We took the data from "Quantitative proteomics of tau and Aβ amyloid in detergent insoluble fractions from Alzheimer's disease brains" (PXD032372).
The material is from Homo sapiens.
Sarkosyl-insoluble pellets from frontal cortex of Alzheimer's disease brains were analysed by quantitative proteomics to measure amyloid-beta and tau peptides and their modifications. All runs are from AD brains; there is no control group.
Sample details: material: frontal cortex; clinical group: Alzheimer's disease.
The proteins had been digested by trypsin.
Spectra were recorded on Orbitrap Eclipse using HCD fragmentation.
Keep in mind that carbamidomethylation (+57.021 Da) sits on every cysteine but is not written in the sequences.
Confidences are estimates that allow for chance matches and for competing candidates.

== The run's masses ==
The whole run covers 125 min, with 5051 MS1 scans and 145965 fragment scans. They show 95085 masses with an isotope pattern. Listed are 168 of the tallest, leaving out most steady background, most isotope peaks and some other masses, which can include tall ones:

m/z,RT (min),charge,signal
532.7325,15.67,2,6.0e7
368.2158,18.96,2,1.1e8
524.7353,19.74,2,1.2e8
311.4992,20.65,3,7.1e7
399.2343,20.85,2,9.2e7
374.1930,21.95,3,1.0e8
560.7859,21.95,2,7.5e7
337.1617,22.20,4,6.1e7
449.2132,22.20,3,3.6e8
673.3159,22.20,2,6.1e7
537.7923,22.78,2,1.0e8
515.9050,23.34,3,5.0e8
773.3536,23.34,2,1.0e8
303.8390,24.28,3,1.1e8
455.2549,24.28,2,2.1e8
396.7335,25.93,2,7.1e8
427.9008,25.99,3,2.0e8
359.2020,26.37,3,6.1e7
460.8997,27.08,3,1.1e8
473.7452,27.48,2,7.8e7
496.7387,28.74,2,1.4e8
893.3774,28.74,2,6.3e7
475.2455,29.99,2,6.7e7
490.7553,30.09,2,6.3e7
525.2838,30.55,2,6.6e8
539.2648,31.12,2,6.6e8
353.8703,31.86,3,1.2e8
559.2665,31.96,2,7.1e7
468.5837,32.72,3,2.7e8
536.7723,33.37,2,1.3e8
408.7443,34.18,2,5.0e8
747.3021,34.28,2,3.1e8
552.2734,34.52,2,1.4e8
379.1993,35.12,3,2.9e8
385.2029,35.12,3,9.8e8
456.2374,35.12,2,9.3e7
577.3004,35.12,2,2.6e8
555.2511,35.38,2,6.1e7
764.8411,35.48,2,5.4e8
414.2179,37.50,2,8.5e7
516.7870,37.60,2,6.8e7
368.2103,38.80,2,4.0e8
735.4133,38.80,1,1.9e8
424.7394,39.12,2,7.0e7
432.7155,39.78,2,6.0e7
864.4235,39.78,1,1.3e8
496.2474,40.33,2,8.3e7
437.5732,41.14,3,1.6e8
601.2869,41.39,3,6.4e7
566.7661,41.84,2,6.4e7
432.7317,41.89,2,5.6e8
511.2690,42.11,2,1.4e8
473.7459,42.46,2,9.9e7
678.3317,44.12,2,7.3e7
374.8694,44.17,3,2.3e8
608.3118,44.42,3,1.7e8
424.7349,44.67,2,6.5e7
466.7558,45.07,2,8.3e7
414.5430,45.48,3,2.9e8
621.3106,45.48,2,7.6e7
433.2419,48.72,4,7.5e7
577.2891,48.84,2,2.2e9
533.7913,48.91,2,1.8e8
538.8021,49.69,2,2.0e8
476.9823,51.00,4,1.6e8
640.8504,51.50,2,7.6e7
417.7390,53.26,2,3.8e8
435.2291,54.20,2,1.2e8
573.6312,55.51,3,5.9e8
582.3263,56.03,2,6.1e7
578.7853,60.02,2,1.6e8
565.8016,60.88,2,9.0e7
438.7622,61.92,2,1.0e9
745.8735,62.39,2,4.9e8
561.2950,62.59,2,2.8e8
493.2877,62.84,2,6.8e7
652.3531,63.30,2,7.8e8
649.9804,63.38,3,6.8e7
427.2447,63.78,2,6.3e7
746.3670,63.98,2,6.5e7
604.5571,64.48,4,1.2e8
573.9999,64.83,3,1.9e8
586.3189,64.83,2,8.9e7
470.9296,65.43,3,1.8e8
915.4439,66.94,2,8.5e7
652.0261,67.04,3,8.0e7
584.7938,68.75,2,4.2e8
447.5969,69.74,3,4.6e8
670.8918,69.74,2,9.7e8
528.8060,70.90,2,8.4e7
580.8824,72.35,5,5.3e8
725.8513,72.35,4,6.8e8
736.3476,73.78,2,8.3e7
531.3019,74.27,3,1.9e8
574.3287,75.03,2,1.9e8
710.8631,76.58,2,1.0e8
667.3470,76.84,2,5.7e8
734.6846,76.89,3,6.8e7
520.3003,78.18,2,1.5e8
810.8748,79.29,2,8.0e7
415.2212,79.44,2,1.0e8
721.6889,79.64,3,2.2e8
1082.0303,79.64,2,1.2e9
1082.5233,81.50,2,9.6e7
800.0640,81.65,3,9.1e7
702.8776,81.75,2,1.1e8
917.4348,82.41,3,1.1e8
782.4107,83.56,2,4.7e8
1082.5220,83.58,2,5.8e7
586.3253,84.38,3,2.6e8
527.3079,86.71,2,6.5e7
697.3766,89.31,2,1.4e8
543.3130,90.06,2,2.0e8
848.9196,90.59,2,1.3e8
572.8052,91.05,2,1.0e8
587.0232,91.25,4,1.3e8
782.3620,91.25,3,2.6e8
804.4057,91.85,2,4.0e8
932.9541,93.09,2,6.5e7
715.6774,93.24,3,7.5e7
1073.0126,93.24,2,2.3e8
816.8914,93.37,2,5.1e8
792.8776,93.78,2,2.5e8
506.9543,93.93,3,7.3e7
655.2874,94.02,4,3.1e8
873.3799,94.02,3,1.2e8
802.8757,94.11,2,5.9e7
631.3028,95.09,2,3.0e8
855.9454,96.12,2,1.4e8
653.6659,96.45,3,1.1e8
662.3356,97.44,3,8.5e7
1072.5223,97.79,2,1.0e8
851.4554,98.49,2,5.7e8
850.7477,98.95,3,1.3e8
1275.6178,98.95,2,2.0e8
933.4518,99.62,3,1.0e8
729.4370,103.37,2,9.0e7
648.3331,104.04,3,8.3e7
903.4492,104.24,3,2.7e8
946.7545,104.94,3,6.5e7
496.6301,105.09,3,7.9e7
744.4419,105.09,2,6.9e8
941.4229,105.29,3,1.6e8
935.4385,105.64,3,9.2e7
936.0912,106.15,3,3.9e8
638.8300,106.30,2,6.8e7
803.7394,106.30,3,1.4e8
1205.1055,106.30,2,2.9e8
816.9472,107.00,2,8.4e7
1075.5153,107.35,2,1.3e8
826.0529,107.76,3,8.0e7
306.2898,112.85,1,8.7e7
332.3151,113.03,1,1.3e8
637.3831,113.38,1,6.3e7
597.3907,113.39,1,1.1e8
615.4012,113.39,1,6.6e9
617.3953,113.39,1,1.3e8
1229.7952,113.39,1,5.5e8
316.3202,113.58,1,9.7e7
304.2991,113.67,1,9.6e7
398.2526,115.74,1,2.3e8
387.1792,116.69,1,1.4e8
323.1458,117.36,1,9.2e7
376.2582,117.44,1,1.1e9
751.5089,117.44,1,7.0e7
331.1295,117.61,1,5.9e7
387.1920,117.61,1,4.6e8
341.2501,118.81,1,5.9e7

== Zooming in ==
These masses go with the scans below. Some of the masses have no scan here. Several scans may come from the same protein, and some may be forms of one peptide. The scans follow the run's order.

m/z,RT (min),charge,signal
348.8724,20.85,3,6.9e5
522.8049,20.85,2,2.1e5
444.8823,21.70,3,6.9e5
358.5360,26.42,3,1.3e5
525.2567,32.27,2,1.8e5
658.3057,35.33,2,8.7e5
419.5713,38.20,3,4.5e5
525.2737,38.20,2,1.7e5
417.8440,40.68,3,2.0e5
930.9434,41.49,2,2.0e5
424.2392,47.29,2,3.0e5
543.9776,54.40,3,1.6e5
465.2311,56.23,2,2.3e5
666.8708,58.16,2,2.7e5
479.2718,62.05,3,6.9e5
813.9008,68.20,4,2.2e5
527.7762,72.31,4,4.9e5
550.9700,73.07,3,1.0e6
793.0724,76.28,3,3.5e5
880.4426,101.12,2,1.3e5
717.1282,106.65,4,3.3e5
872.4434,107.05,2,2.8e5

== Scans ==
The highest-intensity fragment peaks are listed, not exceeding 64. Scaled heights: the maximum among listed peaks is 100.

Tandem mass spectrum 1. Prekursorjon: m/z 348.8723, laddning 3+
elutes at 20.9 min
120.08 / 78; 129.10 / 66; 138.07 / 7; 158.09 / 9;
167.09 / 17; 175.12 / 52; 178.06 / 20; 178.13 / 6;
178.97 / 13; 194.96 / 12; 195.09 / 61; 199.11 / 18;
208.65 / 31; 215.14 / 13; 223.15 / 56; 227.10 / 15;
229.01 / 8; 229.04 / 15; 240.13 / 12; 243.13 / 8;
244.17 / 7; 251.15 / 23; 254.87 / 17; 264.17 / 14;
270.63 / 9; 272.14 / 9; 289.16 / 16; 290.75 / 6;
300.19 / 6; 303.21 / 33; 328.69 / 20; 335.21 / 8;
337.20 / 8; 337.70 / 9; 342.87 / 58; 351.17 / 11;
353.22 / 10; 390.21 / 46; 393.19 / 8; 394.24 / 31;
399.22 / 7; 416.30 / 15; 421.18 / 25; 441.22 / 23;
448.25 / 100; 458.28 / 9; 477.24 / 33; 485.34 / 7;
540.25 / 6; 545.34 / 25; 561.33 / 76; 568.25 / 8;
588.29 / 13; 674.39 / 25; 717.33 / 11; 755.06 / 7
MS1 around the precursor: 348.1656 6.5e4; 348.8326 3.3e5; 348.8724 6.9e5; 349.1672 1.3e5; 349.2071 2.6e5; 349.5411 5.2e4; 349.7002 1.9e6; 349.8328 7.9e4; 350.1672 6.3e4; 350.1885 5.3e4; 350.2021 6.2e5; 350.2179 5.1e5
Fragment annotation: y1 = 175.12; y2 = 303.21; y3 = 416.30; y3++ = 208.65; y4 = 545.34; y5 = 674.39; y5++ = 337.70; y6++ = 394.24; y7++ = 458.28; y1-NH3 = 158.09; y4-H2O++ = 264.17; y5-H2O++ = 328.69; b2-H2O = 240.13; b3-H2O = 353.22; precursor-H2O+++ = 342.87
Interpretation: EKLEELKR
P(correct): 0.99
Alternatives: none
Source protein: Putative RNA-binding protein Luc7-like 2 (LUC7L2, Q9Y383)
Likely co-fragmented peptide: GHPEFSTNR, charge 3, m/z 348.83; its peaks: b2 = 195.09; y2 = 289.16; y3 = 390.21; b4 = 421.18; y4 = 477.24; b5 = 568.25

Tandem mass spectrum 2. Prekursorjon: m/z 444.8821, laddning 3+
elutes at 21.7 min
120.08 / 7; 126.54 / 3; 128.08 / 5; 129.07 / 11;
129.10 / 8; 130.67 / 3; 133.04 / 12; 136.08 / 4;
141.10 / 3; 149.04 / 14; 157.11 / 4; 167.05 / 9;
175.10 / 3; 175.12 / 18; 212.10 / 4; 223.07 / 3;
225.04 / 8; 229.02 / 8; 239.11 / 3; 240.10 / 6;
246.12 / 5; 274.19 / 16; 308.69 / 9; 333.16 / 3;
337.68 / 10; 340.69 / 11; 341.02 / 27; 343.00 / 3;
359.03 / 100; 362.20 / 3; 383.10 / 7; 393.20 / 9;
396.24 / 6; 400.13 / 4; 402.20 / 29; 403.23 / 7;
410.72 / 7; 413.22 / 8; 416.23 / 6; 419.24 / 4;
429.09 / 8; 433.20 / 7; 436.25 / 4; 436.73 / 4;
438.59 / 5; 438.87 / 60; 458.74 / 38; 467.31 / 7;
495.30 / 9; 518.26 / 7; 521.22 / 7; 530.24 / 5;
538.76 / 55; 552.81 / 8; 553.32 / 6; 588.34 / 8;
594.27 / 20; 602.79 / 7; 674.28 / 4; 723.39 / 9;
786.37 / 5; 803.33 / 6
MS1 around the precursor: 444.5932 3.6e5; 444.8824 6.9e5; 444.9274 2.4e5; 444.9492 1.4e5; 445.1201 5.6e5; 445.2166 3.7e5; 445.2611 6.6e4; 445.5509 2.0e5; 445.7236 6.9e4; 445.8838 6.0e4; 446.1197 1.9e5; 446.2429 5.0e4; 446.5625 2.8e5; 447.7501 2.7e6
Fragment annotation: y1 = 175.12; y2 = 274.19; y3 = 403.23; y4 = 518.26; y5++ = 337.68; y6++ = 402.20; y7++ = 458.74; y8++ = 538.76; y9++ = 602.79; b4 = 530.24; y1-H2O = 157.11; y6-NH3 = 786.37; y6-H2O++ = 393.20; y9-NH3++ = 594.27; b2-H2O = 239.11; b2-NH3 = 240.10; b3-NH3 = 400.13; b8-H2O++ = 521.22; precursor-H2O+++ = 438.87; imm(C(cam)) = 133.04
Interpretation: QQCIERDEVR
P(correct): 0.99
Alternatives: none
Source protein: Serine/threonine-protein kinase 32C (STK32C, Q86UX6)

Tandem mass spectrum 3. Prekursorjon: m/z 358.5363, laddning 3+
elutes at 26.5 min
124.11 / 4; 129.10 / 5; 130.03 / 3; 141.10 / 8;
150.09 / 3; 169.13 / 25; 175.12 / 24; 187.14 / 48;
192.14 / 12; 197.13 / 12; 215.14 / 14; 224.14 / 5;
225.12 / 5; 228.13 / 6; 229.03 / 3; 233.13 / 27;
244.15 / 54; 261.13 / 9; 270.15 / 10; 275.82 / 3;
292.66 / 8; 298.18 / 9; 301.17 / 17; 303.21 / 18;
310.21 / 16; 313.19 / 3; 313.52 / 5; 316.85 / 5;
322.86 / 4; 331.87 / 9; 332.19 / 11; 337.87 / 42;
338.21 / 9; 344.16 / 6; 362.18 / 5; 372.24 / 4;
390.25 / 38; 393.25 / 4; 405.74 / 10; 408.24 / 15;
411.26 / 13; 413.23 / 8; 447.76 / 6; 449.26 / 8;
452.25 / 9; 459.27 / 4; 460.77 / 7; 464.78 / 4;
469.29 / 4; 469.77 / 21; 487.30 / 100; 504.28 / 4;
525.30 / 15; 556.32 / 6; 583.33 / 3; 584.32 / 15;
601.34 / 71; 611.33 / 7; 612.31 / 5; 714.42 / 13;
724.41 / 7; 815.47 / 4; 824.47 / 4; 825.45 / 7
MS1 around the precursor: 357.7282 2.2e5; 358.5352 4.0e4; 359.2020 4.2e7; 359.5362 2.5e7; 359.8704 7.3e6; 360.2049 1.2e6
Fragment annotation: y4++ = 224.14; b2 = 228.13; b5 = 556.32; y1-H2O = 129.10
Interpretation: NLTNLASNVK
P(correct): 0.55
Alternatives: none
Source protein: Zinc finger and BTB domain-containing protein 10 (ZBTB10, Q96DT7), if the peptide is right
Likely co-fragmented peptide: M[Oxidation]LTINPSKR, charge 3, m/z 359.20; its peaks: y1 = 175.12; b2 = 261.13; y2 = 303.21; b3 = 362.18; y3 = 390.25; y4 = 487.30; y5 = 601.34; y6 = 714.42; y7 = 815.47

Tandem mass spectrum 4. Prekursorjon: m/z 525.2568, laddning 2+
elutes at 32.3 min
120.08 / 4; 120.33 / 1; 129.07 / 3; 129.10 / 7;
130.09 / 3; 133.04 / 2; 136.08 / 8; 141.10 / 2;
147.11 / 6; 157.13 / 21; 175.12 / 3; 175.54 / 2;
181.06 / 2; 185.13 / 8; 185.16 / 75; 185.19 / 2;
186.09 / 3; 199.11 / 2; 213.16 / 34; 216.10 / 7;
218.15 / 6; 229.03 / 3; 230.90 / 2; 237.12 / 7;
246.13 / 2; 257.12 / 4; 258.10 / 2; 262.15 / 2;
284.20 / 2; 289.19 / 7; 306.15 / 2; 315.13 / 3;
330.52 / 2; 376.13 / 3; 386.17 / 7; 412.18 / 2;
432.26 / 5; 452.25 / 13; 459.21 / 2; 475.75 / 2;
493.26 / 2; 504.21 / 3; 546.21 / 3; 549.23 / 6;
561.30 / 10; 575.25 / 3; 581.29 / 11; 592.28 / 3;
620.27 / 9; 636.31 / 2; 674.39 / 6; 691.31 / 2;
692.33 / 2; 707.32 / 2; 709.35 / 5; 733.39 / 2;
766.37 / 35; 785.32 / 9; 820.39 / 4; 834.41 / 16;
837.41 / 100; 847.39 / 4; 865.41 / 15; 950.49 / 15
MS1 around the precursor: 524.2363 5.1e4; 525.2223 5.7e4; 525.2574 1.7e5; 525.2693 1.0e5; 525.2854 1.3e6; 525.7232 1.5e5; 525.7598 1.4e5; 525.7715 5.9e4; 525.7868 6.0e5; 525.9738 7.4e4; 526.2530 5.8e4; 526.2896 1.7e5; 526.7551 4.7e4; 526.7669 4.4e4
Fragment annotation: y1 = 175.12; y2 = 262.15; y4 = 432.26; y5 = 561.30; y6 = 674.39; y7 = 834.41; b2 = 216.10; b3 = 376.13; imm(C(cam)) = 133.04
Interpretation: SQCIEGISR
P(correct): 0.90
Alternatives: none
Source protein: Phosphofurin acidic cluster sorting protein 2 (PACS2, Q86VP3)
Likely co-fragmented peptide: VLAGQEYAAK, charge 2, m/z 525.28; its peaks: y1 = 147.11; b2 = 213.16; y2 = 218.15; b3 = 284.20; y3 = 289.19; y4 = 452.25; y5 = 581.29; y6 = 709.35; y7 = 766.37; y8 = 837.41; y9 = 950.49

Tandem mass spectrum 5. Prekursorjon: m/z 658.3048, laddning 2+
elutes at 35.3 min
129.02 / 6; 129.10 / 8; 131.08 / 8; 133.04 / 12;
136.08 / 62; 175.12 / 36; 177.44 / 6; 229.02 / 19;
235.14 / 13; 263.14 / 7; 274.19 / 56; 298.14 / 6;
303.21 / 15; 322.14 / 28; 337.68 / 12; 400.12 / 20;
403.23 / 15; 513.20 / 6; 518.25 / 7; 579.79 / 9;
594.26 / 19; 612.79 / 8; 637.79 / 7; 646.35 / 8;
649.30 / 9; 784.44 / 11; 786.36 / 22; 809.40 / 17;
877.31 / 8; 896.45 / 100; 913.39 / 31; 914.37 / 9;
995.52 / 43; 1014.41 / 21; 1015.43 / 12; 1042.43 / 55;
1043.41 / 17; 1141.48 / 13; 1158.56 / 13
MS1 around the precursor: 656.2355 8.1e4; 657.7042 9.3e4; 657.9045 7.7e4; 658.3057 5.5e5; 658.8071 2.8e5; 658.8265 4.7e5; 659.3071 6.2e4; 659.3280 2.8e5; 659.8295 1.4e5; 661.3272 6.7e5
Compared with scan 2, this peptide measures about 17.03 Da lighter. Recurring here: scan 2's y1, y2, y3, y4 and y5++.
Fragment annotation: y1 = 175.12; y2 = 274.19; y3 = 403.23; y4 = 518.25; y5++ = 337.68; b3 = 400.12; b7 = 913.39; b8 = 1042.43; b9 = 1141.48; y6-NH3 = 786.36; y9-NH3++ = 594.26; b8-NH3++ = 513.20; precursor-H2O++ = 649.30; imm(C(cam)) = 133.04
Interpretation: [Gln->pyro-Glu]-QQCIERDEVR
P(correct): 0.99
Alternatives: none
Source protein: Serine/threonine-protein kinase 32C (STK32C, Q86UX6)

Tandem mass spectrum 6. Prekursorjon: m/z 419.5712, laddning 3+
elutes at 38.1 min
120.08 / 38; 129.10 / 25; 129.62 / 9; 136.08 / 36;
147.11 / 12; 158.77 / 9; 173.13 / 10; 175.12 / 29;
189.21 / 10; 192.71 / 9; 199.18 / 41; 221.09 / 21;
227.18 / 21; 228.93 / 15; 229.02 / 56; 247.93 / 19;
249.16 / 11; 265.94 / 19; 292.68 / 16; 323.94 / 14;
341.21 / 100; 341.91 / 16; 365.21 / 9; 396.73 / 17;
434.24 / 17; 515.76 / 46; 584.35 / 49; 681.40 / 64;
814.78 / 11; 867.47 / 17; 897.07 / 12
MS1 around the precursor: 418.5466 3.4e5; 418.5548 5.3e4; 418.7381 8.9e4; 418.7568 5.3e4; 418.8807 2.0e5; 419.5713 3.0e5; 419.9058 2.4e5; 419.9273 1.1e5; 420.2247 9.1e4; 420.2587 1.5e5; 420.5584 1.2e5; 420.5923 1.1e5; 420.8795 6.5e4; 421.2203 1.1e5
Fragment annotation: y1 = 175.12; y5 = 584.35; y5++ = 292.68; y6 = 681.40; y6++ = 341.21; y8 = 867.47; y8++ = 434.24; y9++ = 515.76; b2 = 227.18; y7-H2O++ = 396.73; a2 = 199.18; internal YG = 221.09; imm(Y) = 136.08
Interpretation: LLYGEPPKSPR
P(correct): 0.99
Alternatives: none
Source protein: Ras-specific guanine nucleotide-releasing factor 1 (RASGRF1, Q13972)

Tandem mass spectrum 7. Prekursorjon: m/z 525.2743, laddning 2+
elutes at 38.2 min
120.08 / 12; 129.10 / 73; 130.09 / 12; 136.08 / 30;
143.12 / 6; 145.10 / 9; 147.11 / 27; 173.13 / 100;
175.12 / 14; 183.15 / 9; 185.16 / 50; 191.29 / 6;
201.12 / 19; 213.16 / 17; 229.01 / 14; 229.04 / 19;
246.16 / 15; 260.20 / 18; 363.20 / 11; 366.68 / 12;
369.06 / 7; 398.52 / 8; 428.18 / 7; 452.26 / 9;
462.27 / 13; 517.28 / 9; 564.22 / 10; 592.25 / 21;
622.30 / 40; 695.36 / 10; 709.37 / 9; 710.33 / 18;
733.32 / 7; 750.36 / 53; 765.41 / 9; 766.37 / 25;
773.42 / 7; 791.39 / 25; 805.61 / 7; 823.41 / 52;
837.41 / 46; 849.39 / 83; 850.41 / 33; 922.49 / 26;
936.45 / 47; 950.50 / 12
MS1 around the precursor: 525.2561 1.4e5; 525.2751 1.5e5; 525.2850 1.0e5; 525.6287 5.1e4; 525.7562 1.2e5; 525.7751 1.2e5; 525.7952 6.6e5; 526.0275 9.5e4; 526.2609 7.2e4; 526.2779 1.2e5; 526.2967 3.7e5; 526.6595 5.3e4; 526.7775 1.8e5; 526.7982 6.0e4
Fragment annotation: y1 = 175.12; y3 = 363.20; y4 = 462.27; y5 = 622.30; y6 = 750.36; y8 = 936.45; b2 = 201.12; y6-NH3 = 733.32; y6-H2O++ = 366.68; a2 = 173.13
Interpretation: ISVQCVTSR
P(correct): 0.99
Alternatives: none
Source protein: RIMS-binding protein 2 (RIMBP2, O15034)
Likely co-fragmented peptide: KVLGDYDIK, charge 2, m/z 525.80; its peaks: y1 = 147.11; y2 = 260.20; y6 = 710.33; b7 = 791.39; y7 = 823.41; y8 = 922.49

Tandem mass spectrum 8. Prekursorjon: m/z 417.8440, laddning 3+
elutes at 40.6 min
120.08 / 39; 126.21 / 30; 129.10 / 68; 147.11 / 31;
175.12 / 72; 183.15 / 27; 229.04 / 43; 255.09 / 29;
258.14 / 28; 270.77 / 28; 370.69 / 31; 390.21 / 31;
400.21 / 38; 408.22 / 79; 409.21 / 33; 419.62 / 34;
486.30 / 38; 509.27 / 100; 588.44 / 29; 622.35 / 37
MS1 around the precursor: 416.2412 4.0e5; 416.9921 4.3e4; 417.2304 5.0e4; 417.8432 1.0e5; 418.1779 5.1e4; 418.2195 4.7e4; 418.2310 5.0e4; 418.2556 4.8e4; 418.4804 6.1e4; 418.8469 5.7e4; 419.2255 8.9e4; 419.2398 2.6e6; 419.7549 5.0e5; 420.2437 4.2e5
Fragment annotation: -
Interpretation: no peptide assigned

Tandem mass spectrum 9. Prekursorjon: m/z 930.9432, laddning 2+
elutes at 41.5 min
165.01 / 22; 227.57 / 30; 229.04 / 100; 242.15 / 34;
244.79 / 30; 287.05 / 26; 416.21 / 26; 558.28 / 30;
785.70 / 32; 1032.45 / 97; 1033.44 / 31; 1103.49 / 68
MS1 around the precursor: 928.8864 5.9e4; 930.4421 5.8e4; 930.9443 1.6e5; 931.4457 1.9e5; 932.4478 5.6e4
Fragment annotation: y9 = 1032.45; y10 = 1103.49; b2 = 242.15; b5 = 558.28
Interpretation: IQSTQTVAPNDEDSDIK
P(correct): 0.90
Alternatives: none
Source protein: Ras-specific guanine nucleotide-releasing factor 1 (RASGRF1, Q13972)

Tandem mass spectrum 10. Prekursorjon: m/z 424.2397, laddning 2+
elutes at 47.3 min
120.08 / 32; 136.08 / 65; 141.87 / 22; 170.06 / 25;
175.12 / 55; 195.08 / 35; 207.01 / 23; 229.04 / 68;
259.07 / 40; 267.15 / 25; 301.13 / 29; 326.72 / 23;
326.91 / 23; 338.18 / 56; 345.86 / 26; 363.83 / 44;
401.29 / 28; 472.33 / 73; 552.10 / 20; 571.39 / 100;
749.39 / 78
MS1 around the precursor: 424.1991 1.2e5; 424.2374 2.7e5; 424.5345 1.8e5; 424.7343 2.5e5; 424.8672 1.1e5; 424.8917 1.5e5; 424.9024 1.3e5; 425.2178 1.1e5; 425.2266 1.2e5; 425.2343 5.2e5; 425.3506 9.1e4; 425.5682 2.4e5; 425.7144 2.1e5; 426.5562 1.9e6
Fragment annotation: y1 = 175.12; y3 = 401.29; y4 = 472.33; y5 = 571.39; b2-H2O = 259.07
Interpretation: EM[Oxidation]VALLR
P(correct): 0.99
Alternatives: none
Source protein: Serine/threonine-protein kinase 32C (STK32C, Q86UX6)

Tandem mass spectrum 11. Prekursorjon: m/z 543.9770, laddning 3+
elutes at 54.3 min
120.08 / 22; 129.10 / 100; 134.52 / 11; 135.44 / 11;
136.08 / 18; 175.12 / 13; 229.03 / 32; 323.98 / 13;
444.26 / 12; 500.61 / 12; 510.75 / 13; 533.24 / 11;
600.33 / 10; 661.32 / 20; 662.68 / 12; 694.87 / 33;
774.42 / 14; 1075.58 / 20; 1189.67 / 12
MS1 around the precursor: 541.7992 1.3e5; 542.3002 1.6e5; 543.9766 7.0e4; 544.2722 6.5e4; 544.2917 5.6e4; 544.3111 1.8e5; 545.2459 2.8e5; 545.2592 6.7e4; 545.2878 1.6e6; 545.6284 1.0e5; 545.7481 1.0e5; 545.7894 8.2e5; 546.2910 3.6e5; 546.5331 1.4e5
Fragment annotation: y1 = 175.12; y4 = 533.24; y5 = 661.32; y6 = 774.42; y9 = 1075.58; y12++ = 694.87
Interpretation: LKAEITSLLKDNER
P(correct): 0.90
Alternatives: none
Source protein: Ras-specific guanine nucleotide-releasing factor 1 (RASGRF1, Q13972)

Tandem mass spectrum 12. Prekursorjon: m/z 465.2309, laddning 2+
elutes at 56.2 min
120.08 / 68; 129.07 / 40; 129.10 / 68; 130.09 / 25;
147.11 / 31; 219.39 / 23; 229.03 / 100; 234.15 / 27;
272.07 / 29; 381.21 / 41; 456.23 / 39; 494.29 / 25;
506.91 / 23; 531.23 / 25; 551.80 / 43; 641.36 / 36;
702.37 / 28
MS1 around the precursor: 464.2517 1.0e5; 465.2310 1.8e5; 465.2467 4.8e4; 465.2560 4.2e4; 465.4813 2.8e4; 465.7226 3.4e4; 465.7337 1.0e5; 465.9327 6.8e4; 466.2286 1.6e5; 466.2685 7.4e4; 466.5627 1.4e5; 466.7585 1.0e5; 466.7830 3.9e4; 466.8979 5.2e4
Fragment annotation: y1 = 147.11; y2 = 234.15; y3 = 381.21; y4 = 494.29; y5 = 641.36; y1-H2O = 129.10; y1-NH3 = 130.09; b2-NH3 = 272.07; b4-H2O = 531.23; precursor-H2O++ = 456.23; imm(F) = 120.08
Interpretation: QCFLFSK
P(correct): 0.99
Alternatives: none
Source protein: Ras-specific guanine nucleotide-releasing factor 1 (RASGRF1, Q13972)

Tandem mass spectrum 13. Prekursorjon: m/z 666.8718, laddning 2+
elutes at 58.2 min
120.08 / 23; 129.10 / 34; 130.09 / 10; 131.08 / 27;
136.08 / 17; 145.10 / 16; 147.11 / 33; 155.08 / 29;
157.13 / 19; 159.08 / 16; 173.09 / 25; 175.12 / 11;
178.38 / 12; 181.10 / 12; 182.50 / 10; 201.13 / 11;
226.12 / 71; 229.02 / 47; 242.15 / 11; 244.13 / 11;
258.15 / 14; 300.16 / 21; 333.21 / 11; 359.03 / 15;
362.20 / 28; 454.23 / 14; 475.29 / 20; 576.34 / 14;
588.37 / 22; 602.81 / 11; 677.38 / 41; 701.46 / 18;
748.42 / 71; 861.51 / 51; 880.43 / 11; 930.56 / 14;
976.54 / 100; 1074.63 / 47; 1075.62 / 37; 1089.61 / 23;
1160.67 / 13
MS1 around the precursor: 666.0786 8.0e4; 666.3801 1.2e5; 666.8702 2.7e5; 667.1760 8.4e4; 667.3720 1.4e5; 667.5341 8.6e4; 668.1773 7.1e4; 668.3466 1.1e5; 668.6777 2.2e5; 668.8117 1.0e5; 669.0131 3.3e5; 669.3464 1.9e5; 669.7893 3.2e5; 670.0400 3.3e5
Fragment annotation: y1 = 147.11; y6 = 748.42; y7 = 861.51; y8 = 976.54; y9 = 1089.61; b3 = 244.13; y1-H2O = 129.10; y1-NH3 = 130.09; y2-H2O = 258.15; b3-H2O = 226.12; b5-H2O = 454.23
Interpretation: AATLDLKSKEEK
P(correct): 0.80
Alternatives: ATALDLKSKEEK - 0.10
The order of two neighbouring residues is in doubt.
Source protein: Coiled-coil domain-containing protein 9 (CCDC9, Q9Y3X0), if the peptide is right
Likely co-fragmented peptide: SAVGSTQLLLSQK, charge 2, m/z 666.38; its peaks: b2 = 159.08; y3 = 362.20; y4 = 475.29; y5 = 588.37; y6 = 701.46; y8 = 930.56

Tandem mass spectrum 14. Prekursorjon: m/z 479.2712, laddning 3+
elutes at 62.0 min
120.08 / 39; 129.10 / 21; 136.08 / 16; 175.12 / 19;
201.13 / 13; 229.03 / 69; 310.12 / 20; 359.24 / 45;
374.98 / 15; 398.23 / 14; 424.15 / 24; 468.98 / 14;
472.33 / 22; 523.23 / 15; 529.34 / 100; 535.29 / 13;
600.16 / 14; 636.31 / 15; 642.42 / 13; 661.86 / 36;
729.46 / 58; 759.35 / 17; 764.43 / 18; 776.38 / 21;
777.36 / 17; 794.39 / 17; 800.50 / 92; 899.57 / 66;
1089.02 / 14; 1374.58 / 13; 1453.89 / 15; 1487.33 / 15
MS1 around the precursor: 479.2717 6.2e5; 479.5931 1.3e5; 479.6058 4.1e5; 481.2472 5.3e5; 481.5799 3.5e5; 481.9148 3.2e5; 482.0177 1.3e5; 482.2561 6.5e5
Fragment annotation: y1 = 175.12; y3 = 359.24; y4 = 472.33; y5 = 529.34; y6 = 642.42; y7 = 729.46; y8 = 800.50; y9 = 899.57; y13++ = 661.86; b6 = 636.31; b8-H2O = 776.38; b8-NH3 = 777.36; internal DGH = 310.12; internal NDGH = 424.15
Interpretation: LNDGHVASLGLLAR
P(correct): 0.99
Alternatives: none
Source protein: Ras-specific guanine nucleotide-releasing factor 1 (RASGRF1, Q13972)

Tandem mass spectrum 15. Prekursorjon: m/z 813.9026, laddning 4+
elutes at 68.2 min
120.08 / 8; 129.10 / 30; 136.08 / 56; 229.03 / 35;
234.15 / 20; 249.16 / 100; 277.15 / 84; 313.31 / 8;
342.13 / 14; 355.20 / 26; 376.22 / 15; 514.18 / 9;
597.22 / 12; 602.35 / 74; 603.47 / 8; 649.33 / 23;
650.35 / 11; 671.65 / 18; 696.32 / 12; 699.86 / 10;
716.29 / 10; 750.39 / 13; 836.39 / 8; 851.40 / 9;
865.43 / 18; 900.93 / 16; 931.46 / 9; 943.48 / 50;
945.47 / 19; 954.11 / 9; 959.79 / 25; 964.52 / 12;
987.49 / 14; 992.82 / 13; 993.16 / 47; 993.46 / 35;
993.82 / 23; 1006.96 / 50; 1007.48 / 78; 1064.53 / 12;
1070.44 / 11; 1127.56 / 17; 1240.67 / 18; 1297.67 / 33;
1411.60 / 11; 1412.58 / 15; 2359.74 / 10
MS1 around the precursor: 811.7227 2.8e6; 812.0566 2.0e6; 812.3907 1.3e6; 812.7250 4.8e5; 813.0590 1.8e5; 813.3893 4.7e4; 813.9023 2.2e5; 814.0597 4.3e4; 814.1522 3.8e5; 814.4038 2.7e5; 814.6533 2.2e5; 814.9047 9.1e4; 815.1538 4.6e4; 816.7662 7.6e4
Fragment annotation: y2 = 234.15; y6 = 602.35; y9 = 943.48; y12 = 1297.67; y12++ = 649.33; y13++ = 699.86; y14++ = 750.39; y16++ = 836.39; y17++ = 900.93; y19++ = 1006.96; y19+++ = 671.65; y27+++ = 959.79; y28+++ = 992.82; b2 = 277.15; b3 = 376.22; b10 = 1127.56; b11 = 1240.67; y1-H2O = 129.10; a2 = 249.16; internal PDE = 342.13; internal PEK = 355.20; internal PDEGD = 514.18; internal PEKPED = 696.32; imm(F) = 120.08; imm(Y) = 136.08
Interpretation: LYVSSSFTNKIPDEGDTTPEKPEDPSALSK
P(correct): 0.90
Alternatives: none
Source protein: Ras-specific guanine nucleotide-releasing factor 1 (RASGRF1, Q13972)

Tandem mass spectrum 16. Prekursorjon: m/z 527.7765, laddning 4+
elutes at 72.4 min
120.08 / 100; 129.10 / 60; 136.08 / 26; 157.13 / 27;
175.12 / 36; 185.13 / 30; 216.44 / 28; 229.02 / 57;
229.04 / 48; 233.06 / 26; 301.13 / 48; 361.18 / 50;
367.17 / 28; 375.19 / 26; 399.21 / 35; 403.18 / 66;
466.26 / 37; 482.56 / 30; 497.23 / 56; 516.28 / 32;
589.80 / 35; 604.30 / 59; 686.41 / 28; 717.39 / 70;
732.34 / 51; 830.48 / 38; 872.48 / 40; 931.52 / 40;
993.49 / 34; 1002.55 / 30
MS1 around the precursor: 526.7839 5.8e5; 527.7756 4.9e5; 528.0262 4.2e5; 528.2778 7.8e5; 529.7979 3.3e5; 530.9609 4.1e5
Fragment annotation: y1 = 175.12; y3 = 361.18; y5 = 604.30; y6 = 717.39; y7 = 830.48; y8 = 931.52; y8++ = 466.26; y9 = 1002.55; b4 = 403.18; b5 = 516.28; b7 = 732.34; b9++ = 497.23; a4 = 375.19; internal IA-CO = 157.13; internal IA = 185.13; imm(F) = 120.08
Interpretation: GHAHLTDFNIATIIKDGER
P(correct): 0.99
Alternatives: none
Source protein: Serine/threonine-protein kinase 32C (STK32C, Q86UX6)

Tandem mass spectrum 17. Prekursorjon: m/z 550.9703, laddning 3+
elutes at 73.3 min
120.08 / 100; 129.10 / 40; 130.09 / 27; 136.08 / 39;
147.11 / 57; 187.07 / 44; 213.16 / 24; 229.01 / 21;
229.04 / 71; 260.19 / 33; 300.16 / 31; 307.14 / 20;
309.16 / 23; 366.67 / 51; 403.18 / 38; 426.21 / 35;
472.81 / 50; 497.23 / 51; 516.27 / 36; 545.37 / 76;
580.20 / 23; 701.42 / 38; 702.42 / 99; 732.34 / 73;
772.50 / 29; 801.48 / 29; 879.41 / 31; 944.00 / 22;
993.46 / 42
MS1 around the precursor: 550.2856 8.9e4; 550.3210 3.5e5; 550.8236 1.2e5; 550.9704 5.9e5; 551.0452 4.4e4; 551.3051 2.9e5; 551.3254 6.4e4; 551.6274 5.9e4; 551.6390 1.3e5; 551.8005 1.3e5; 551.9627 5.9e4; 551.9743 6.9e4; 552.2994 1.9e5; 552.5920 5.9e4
Compared with scan 16, the neutral mass is about 457.19 Da lighter. Recurring here: that scan's b4, b5, b7 and b9++. Moved by the same mass: that scan's y5 to 147.11 (y1 here), y9 to 545.37 (y5 here).
Fragment annotation: y1 = 147.11; y2 = 260.19; y5 = 545.37; y7 = 772.50; b4 = 403.18; b5 = 516.27; b6++ = 309.16; b7 = 732.34; b7++ = 366.67; b8 = 879.41; b9 = 993.46; b9++ = 497.23; y1-H2O = 129.10; y1-NH3 = 130.09; b6-H2O++ = 300.16; imm(F) = 120.08
Interpretation: GHAHLTDFNIATIIK
P(correct): 0.99
Alternatives: none
Source protein: Serine/threonine-protein kinase 32C (STK32C, Q86UX6)

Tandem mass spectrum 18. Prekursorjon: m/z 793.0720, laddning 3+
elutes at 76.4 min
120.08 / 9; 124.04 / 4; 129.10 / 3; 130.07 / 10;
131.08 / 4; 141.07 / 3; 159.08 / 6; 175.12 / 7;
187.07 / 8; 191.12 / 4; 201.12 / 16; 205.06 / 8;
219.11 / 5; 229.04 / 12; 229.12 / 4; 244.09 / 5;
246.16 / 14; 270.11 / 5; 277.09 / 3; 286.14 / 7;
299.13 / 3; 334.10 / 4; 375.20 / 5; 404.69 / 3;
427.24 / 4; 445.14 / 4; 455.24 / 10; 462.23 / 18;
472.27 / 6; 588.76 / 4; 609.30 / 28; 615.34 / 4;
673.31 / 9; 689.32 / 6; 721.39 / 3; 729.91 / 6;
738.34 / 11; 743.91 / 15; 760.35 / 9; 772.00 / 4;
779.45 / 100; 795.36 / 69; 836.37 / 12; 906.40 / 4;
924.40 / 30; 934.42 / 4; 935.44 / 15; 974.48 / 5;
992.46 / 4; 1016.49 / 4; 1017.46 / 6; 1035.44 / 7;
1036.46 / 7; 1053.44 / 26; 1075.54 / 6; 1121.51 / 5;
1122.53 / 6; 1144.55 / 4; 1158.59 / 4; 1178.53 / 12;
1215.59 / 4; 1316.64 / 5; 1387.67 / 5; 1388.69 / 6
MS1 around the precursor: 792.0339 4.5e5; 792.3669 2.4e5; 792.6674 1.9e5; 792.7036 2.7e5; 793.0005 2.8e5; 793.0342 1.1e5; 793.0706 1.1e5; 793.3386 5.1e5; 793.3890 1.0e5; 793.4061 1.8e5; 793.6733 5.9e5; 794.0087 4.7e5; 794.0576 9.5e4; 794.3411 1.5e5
Fragment annotation: y5 = 615.34; y9 = 1016.49; y11 = 1144.55; y12 = 1215.59; y13 = 1316.64; y14 = 1387.67; y20++ = 974.48; b2 = 159.08; y1-H2O = 129.10; y2-NH3++ = 130.07; b2-H2O = 141.07; a2 = 131.08; imm(F) = 120.08
Interpretation: SALSAASAFAIATAGANEGTPNKEK
P(correct): 0.90
Alternatives: none
Source protein: Ras-specific guanine nucleotide-releasing factor 1 (RASGRF1, Q13972)

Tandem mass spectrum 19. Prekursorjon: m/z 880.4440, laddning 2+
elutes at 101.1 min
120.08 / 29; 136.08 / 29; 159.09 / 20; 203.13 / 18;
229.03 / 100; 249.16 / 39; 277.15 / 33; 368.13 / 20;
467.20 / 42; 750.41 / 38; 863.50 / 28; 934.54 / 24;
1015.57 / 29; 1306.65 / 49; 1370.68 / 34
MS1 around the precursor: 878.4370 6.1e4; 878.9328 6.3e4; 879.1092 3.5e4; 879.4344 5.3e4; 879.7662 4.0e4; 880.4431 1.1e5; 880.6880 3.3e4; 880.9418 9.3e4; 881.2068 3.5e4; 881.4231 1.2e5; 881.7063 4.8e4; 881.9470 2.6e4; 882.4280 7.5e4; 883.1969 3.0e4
Fragment annotation: y6 = 750.41; y7 = 863.50; y8 = 934.54; b2 = 277.15; y11-CH4SO = 1306.65; a2 = 249.16; imm(Y) = 136.08
Interpretation: LYICEM[Oxidation]ALALDYLR
P(correct): 0.90
Alternatives: none
Source protein: Serine/threonine-protein kinase 32C (STK32C, Q86UX6)

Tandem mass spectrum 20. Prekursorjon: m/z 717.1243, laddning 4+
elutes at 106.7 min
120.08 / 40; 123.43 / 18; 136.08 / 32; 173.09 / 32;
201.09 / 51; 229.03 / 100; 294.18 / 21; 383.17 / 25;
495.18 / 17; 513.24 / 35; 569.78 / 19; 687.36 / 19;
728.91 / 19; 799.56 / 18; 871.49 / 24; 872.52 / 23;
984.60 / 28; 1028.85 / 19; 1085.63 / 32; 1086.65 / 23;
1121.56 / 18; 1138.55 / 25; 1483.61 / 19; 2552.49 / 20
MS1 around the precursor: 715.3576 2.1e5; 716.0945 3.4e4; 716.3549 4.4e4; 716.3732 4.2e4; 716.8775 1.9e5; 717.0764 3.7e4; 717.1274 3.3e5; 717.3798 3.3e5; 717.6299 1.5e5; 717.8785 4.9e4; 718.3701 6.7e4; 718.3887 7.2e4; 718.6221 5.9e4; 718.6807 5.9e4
Fragment annotation: y2 = 294.18; y7 = 871.49; y8 = 984.60; y9 = 1085.63; b2 = 201.09; a2 = 173.09; imm(F) = 120.08
Interpretation: AEPFENHSALEIAEQLTLLDHLVFK selected as M+1
P(correct): 0.30
Alternatives: AEPFENHSALEIAEQ[Deamidated]LTLLDHLVFK - 0.20; AEPFEN[Deamidated]HSALEIAEQLTLLDHLVFK - 0.15
Deamidation and a 13C precursor both add about 1 Da.
Source protein: Ras-specific guanine nucleotide-releasing factor 1 (RASGRF1, Q13972), if the peptide is right

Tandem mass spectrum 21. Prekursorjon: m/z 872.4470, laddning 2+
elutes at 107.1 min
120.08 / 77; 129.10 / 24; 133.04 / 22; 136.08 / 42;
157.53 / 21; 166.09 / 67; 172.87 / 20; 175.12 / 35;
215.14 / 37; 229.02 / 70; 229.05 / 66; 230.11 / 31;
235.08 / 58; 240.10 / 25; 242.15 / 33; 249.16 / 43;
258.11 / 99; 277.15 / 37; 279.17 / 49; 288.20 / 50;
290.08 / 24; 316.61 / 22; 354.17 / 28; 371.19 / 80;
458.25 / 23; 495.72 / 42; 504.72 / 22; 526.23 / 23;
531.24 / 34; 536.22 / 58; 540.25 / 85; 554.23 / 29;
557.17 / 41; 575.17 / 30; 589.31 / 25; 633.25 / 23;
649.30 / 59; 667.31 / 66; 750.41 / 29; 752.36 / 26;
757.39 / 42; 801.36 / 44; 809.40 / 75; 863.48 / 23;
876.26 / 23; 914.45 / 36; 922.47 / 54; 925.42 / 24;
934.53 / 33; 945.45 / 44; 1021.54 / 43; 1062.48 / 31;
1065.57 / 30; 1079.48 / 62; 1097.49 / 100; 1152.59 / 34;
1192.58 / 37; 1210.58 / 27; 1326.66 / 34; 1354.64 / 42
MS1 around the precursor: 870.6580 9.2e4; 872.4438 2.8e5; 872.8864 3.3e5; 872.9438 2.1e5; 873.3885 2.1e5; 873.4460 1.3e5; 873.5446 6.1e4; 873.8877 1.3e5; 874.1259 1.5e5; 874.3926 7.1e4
Compared with scan 19, this peptide measures about 15.99 Da lighter. Shared peaks include scan 19's b2, y6 and y8.
Fragment annotation: y1 = 175.12; y2 = 288.20; y6 = 750.41; y8 = 934.53; y9 = 1065.57; y11 = 1354.64; b2 = 277.15; a2 = 249.16; imm(C(cam)) = 133.04; imm(Y) = 136.08
Interpretation: LYICEMALALDYLR
P(correct): 0.99
Alternatives: none
Source protein: Serine/threonine-protein kinase 32C (STK32C, Q86UX6)

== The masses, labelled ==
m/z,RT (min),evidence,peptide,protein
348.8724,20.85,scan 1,EKLEELKR,LUC7L2
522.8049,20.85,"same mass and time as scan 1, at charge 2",EKLEELKR,LUC7L2
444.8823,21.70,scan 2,QQCIERDEVR,STK32C
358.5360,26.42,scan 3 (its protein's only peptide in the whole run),NLTNLASNVK (uncertain),"ZBTB10, if the peptide is right (rests on one peptide)"
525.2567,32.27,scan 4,SQCIEGISR,PACS2
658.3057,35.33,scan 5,[Gln->pyro-Glu]-QQCIERDEVR,STK32C
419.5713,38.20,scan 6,LLYGEPPKSPR,RASGRF1
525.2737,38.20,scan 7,ISVQCVTSR,RIMBP2
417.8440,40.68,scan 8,unassigned,-
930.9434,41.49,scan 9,IQSTQTVAPNDEDSDIK,RASGRF1
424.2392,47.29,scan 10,EM[Oxidation]VALLR,STK32C
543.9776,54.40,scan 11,LKAEITSLLKDNER,RASGRF1
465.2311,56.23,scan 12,QCFLFSK,RASGRF1
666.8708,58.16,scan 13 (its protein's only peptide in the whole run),AATLDLKSKEEK (uncertain),"CCDC9, if the peptide is right (rests on one peptide)"
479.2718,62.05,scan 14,LNDGHVASLGLLAR,RASGRF1
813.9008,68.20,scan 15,LYVSSSFTNKIPDEGDTTPEKPEDPSALSK,RASGRF1
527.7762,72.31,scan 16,GHAHLTDFNIATIIKDGER,STK32C
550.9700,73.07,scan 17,GHAHLTDFNIATIIK,STK32C
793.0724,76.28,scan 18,SALSAASAFAIATAGANEGTPNKEK,RASGRF1
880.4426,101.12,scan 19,LYICEM[Oxidation]ALALDYLR,STK32C
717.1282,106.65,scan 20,AEPFENHSALEIAEQLTLLDHLVFK selected as M+1 (only a guess),"RASGRF1, if the peptide is right"
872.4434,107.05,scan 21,LYICEMALALDYLR,STK32C

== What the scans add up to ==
- Scans 2, 5, 10, 16, 17, 19 and 21: 5 peptides of Serine/threonine-protein kinase 32C (STK32C, Q86UX6). These scans cover residues 127-136, 195-208, 228-246 and 324-330 of its 486 residues.
- Scans 6, 9, 11, 12, 14, 15 and 18: 7 peptides of Ras-specific guanine nucleotide-releasing factor 1 (RASGRF1, Q13972). These scans cover residues 7-20, 174-204, 491-497, 722-732, 802-831 and 898-922 of its 1273 residues. Scan 20 may belong here too.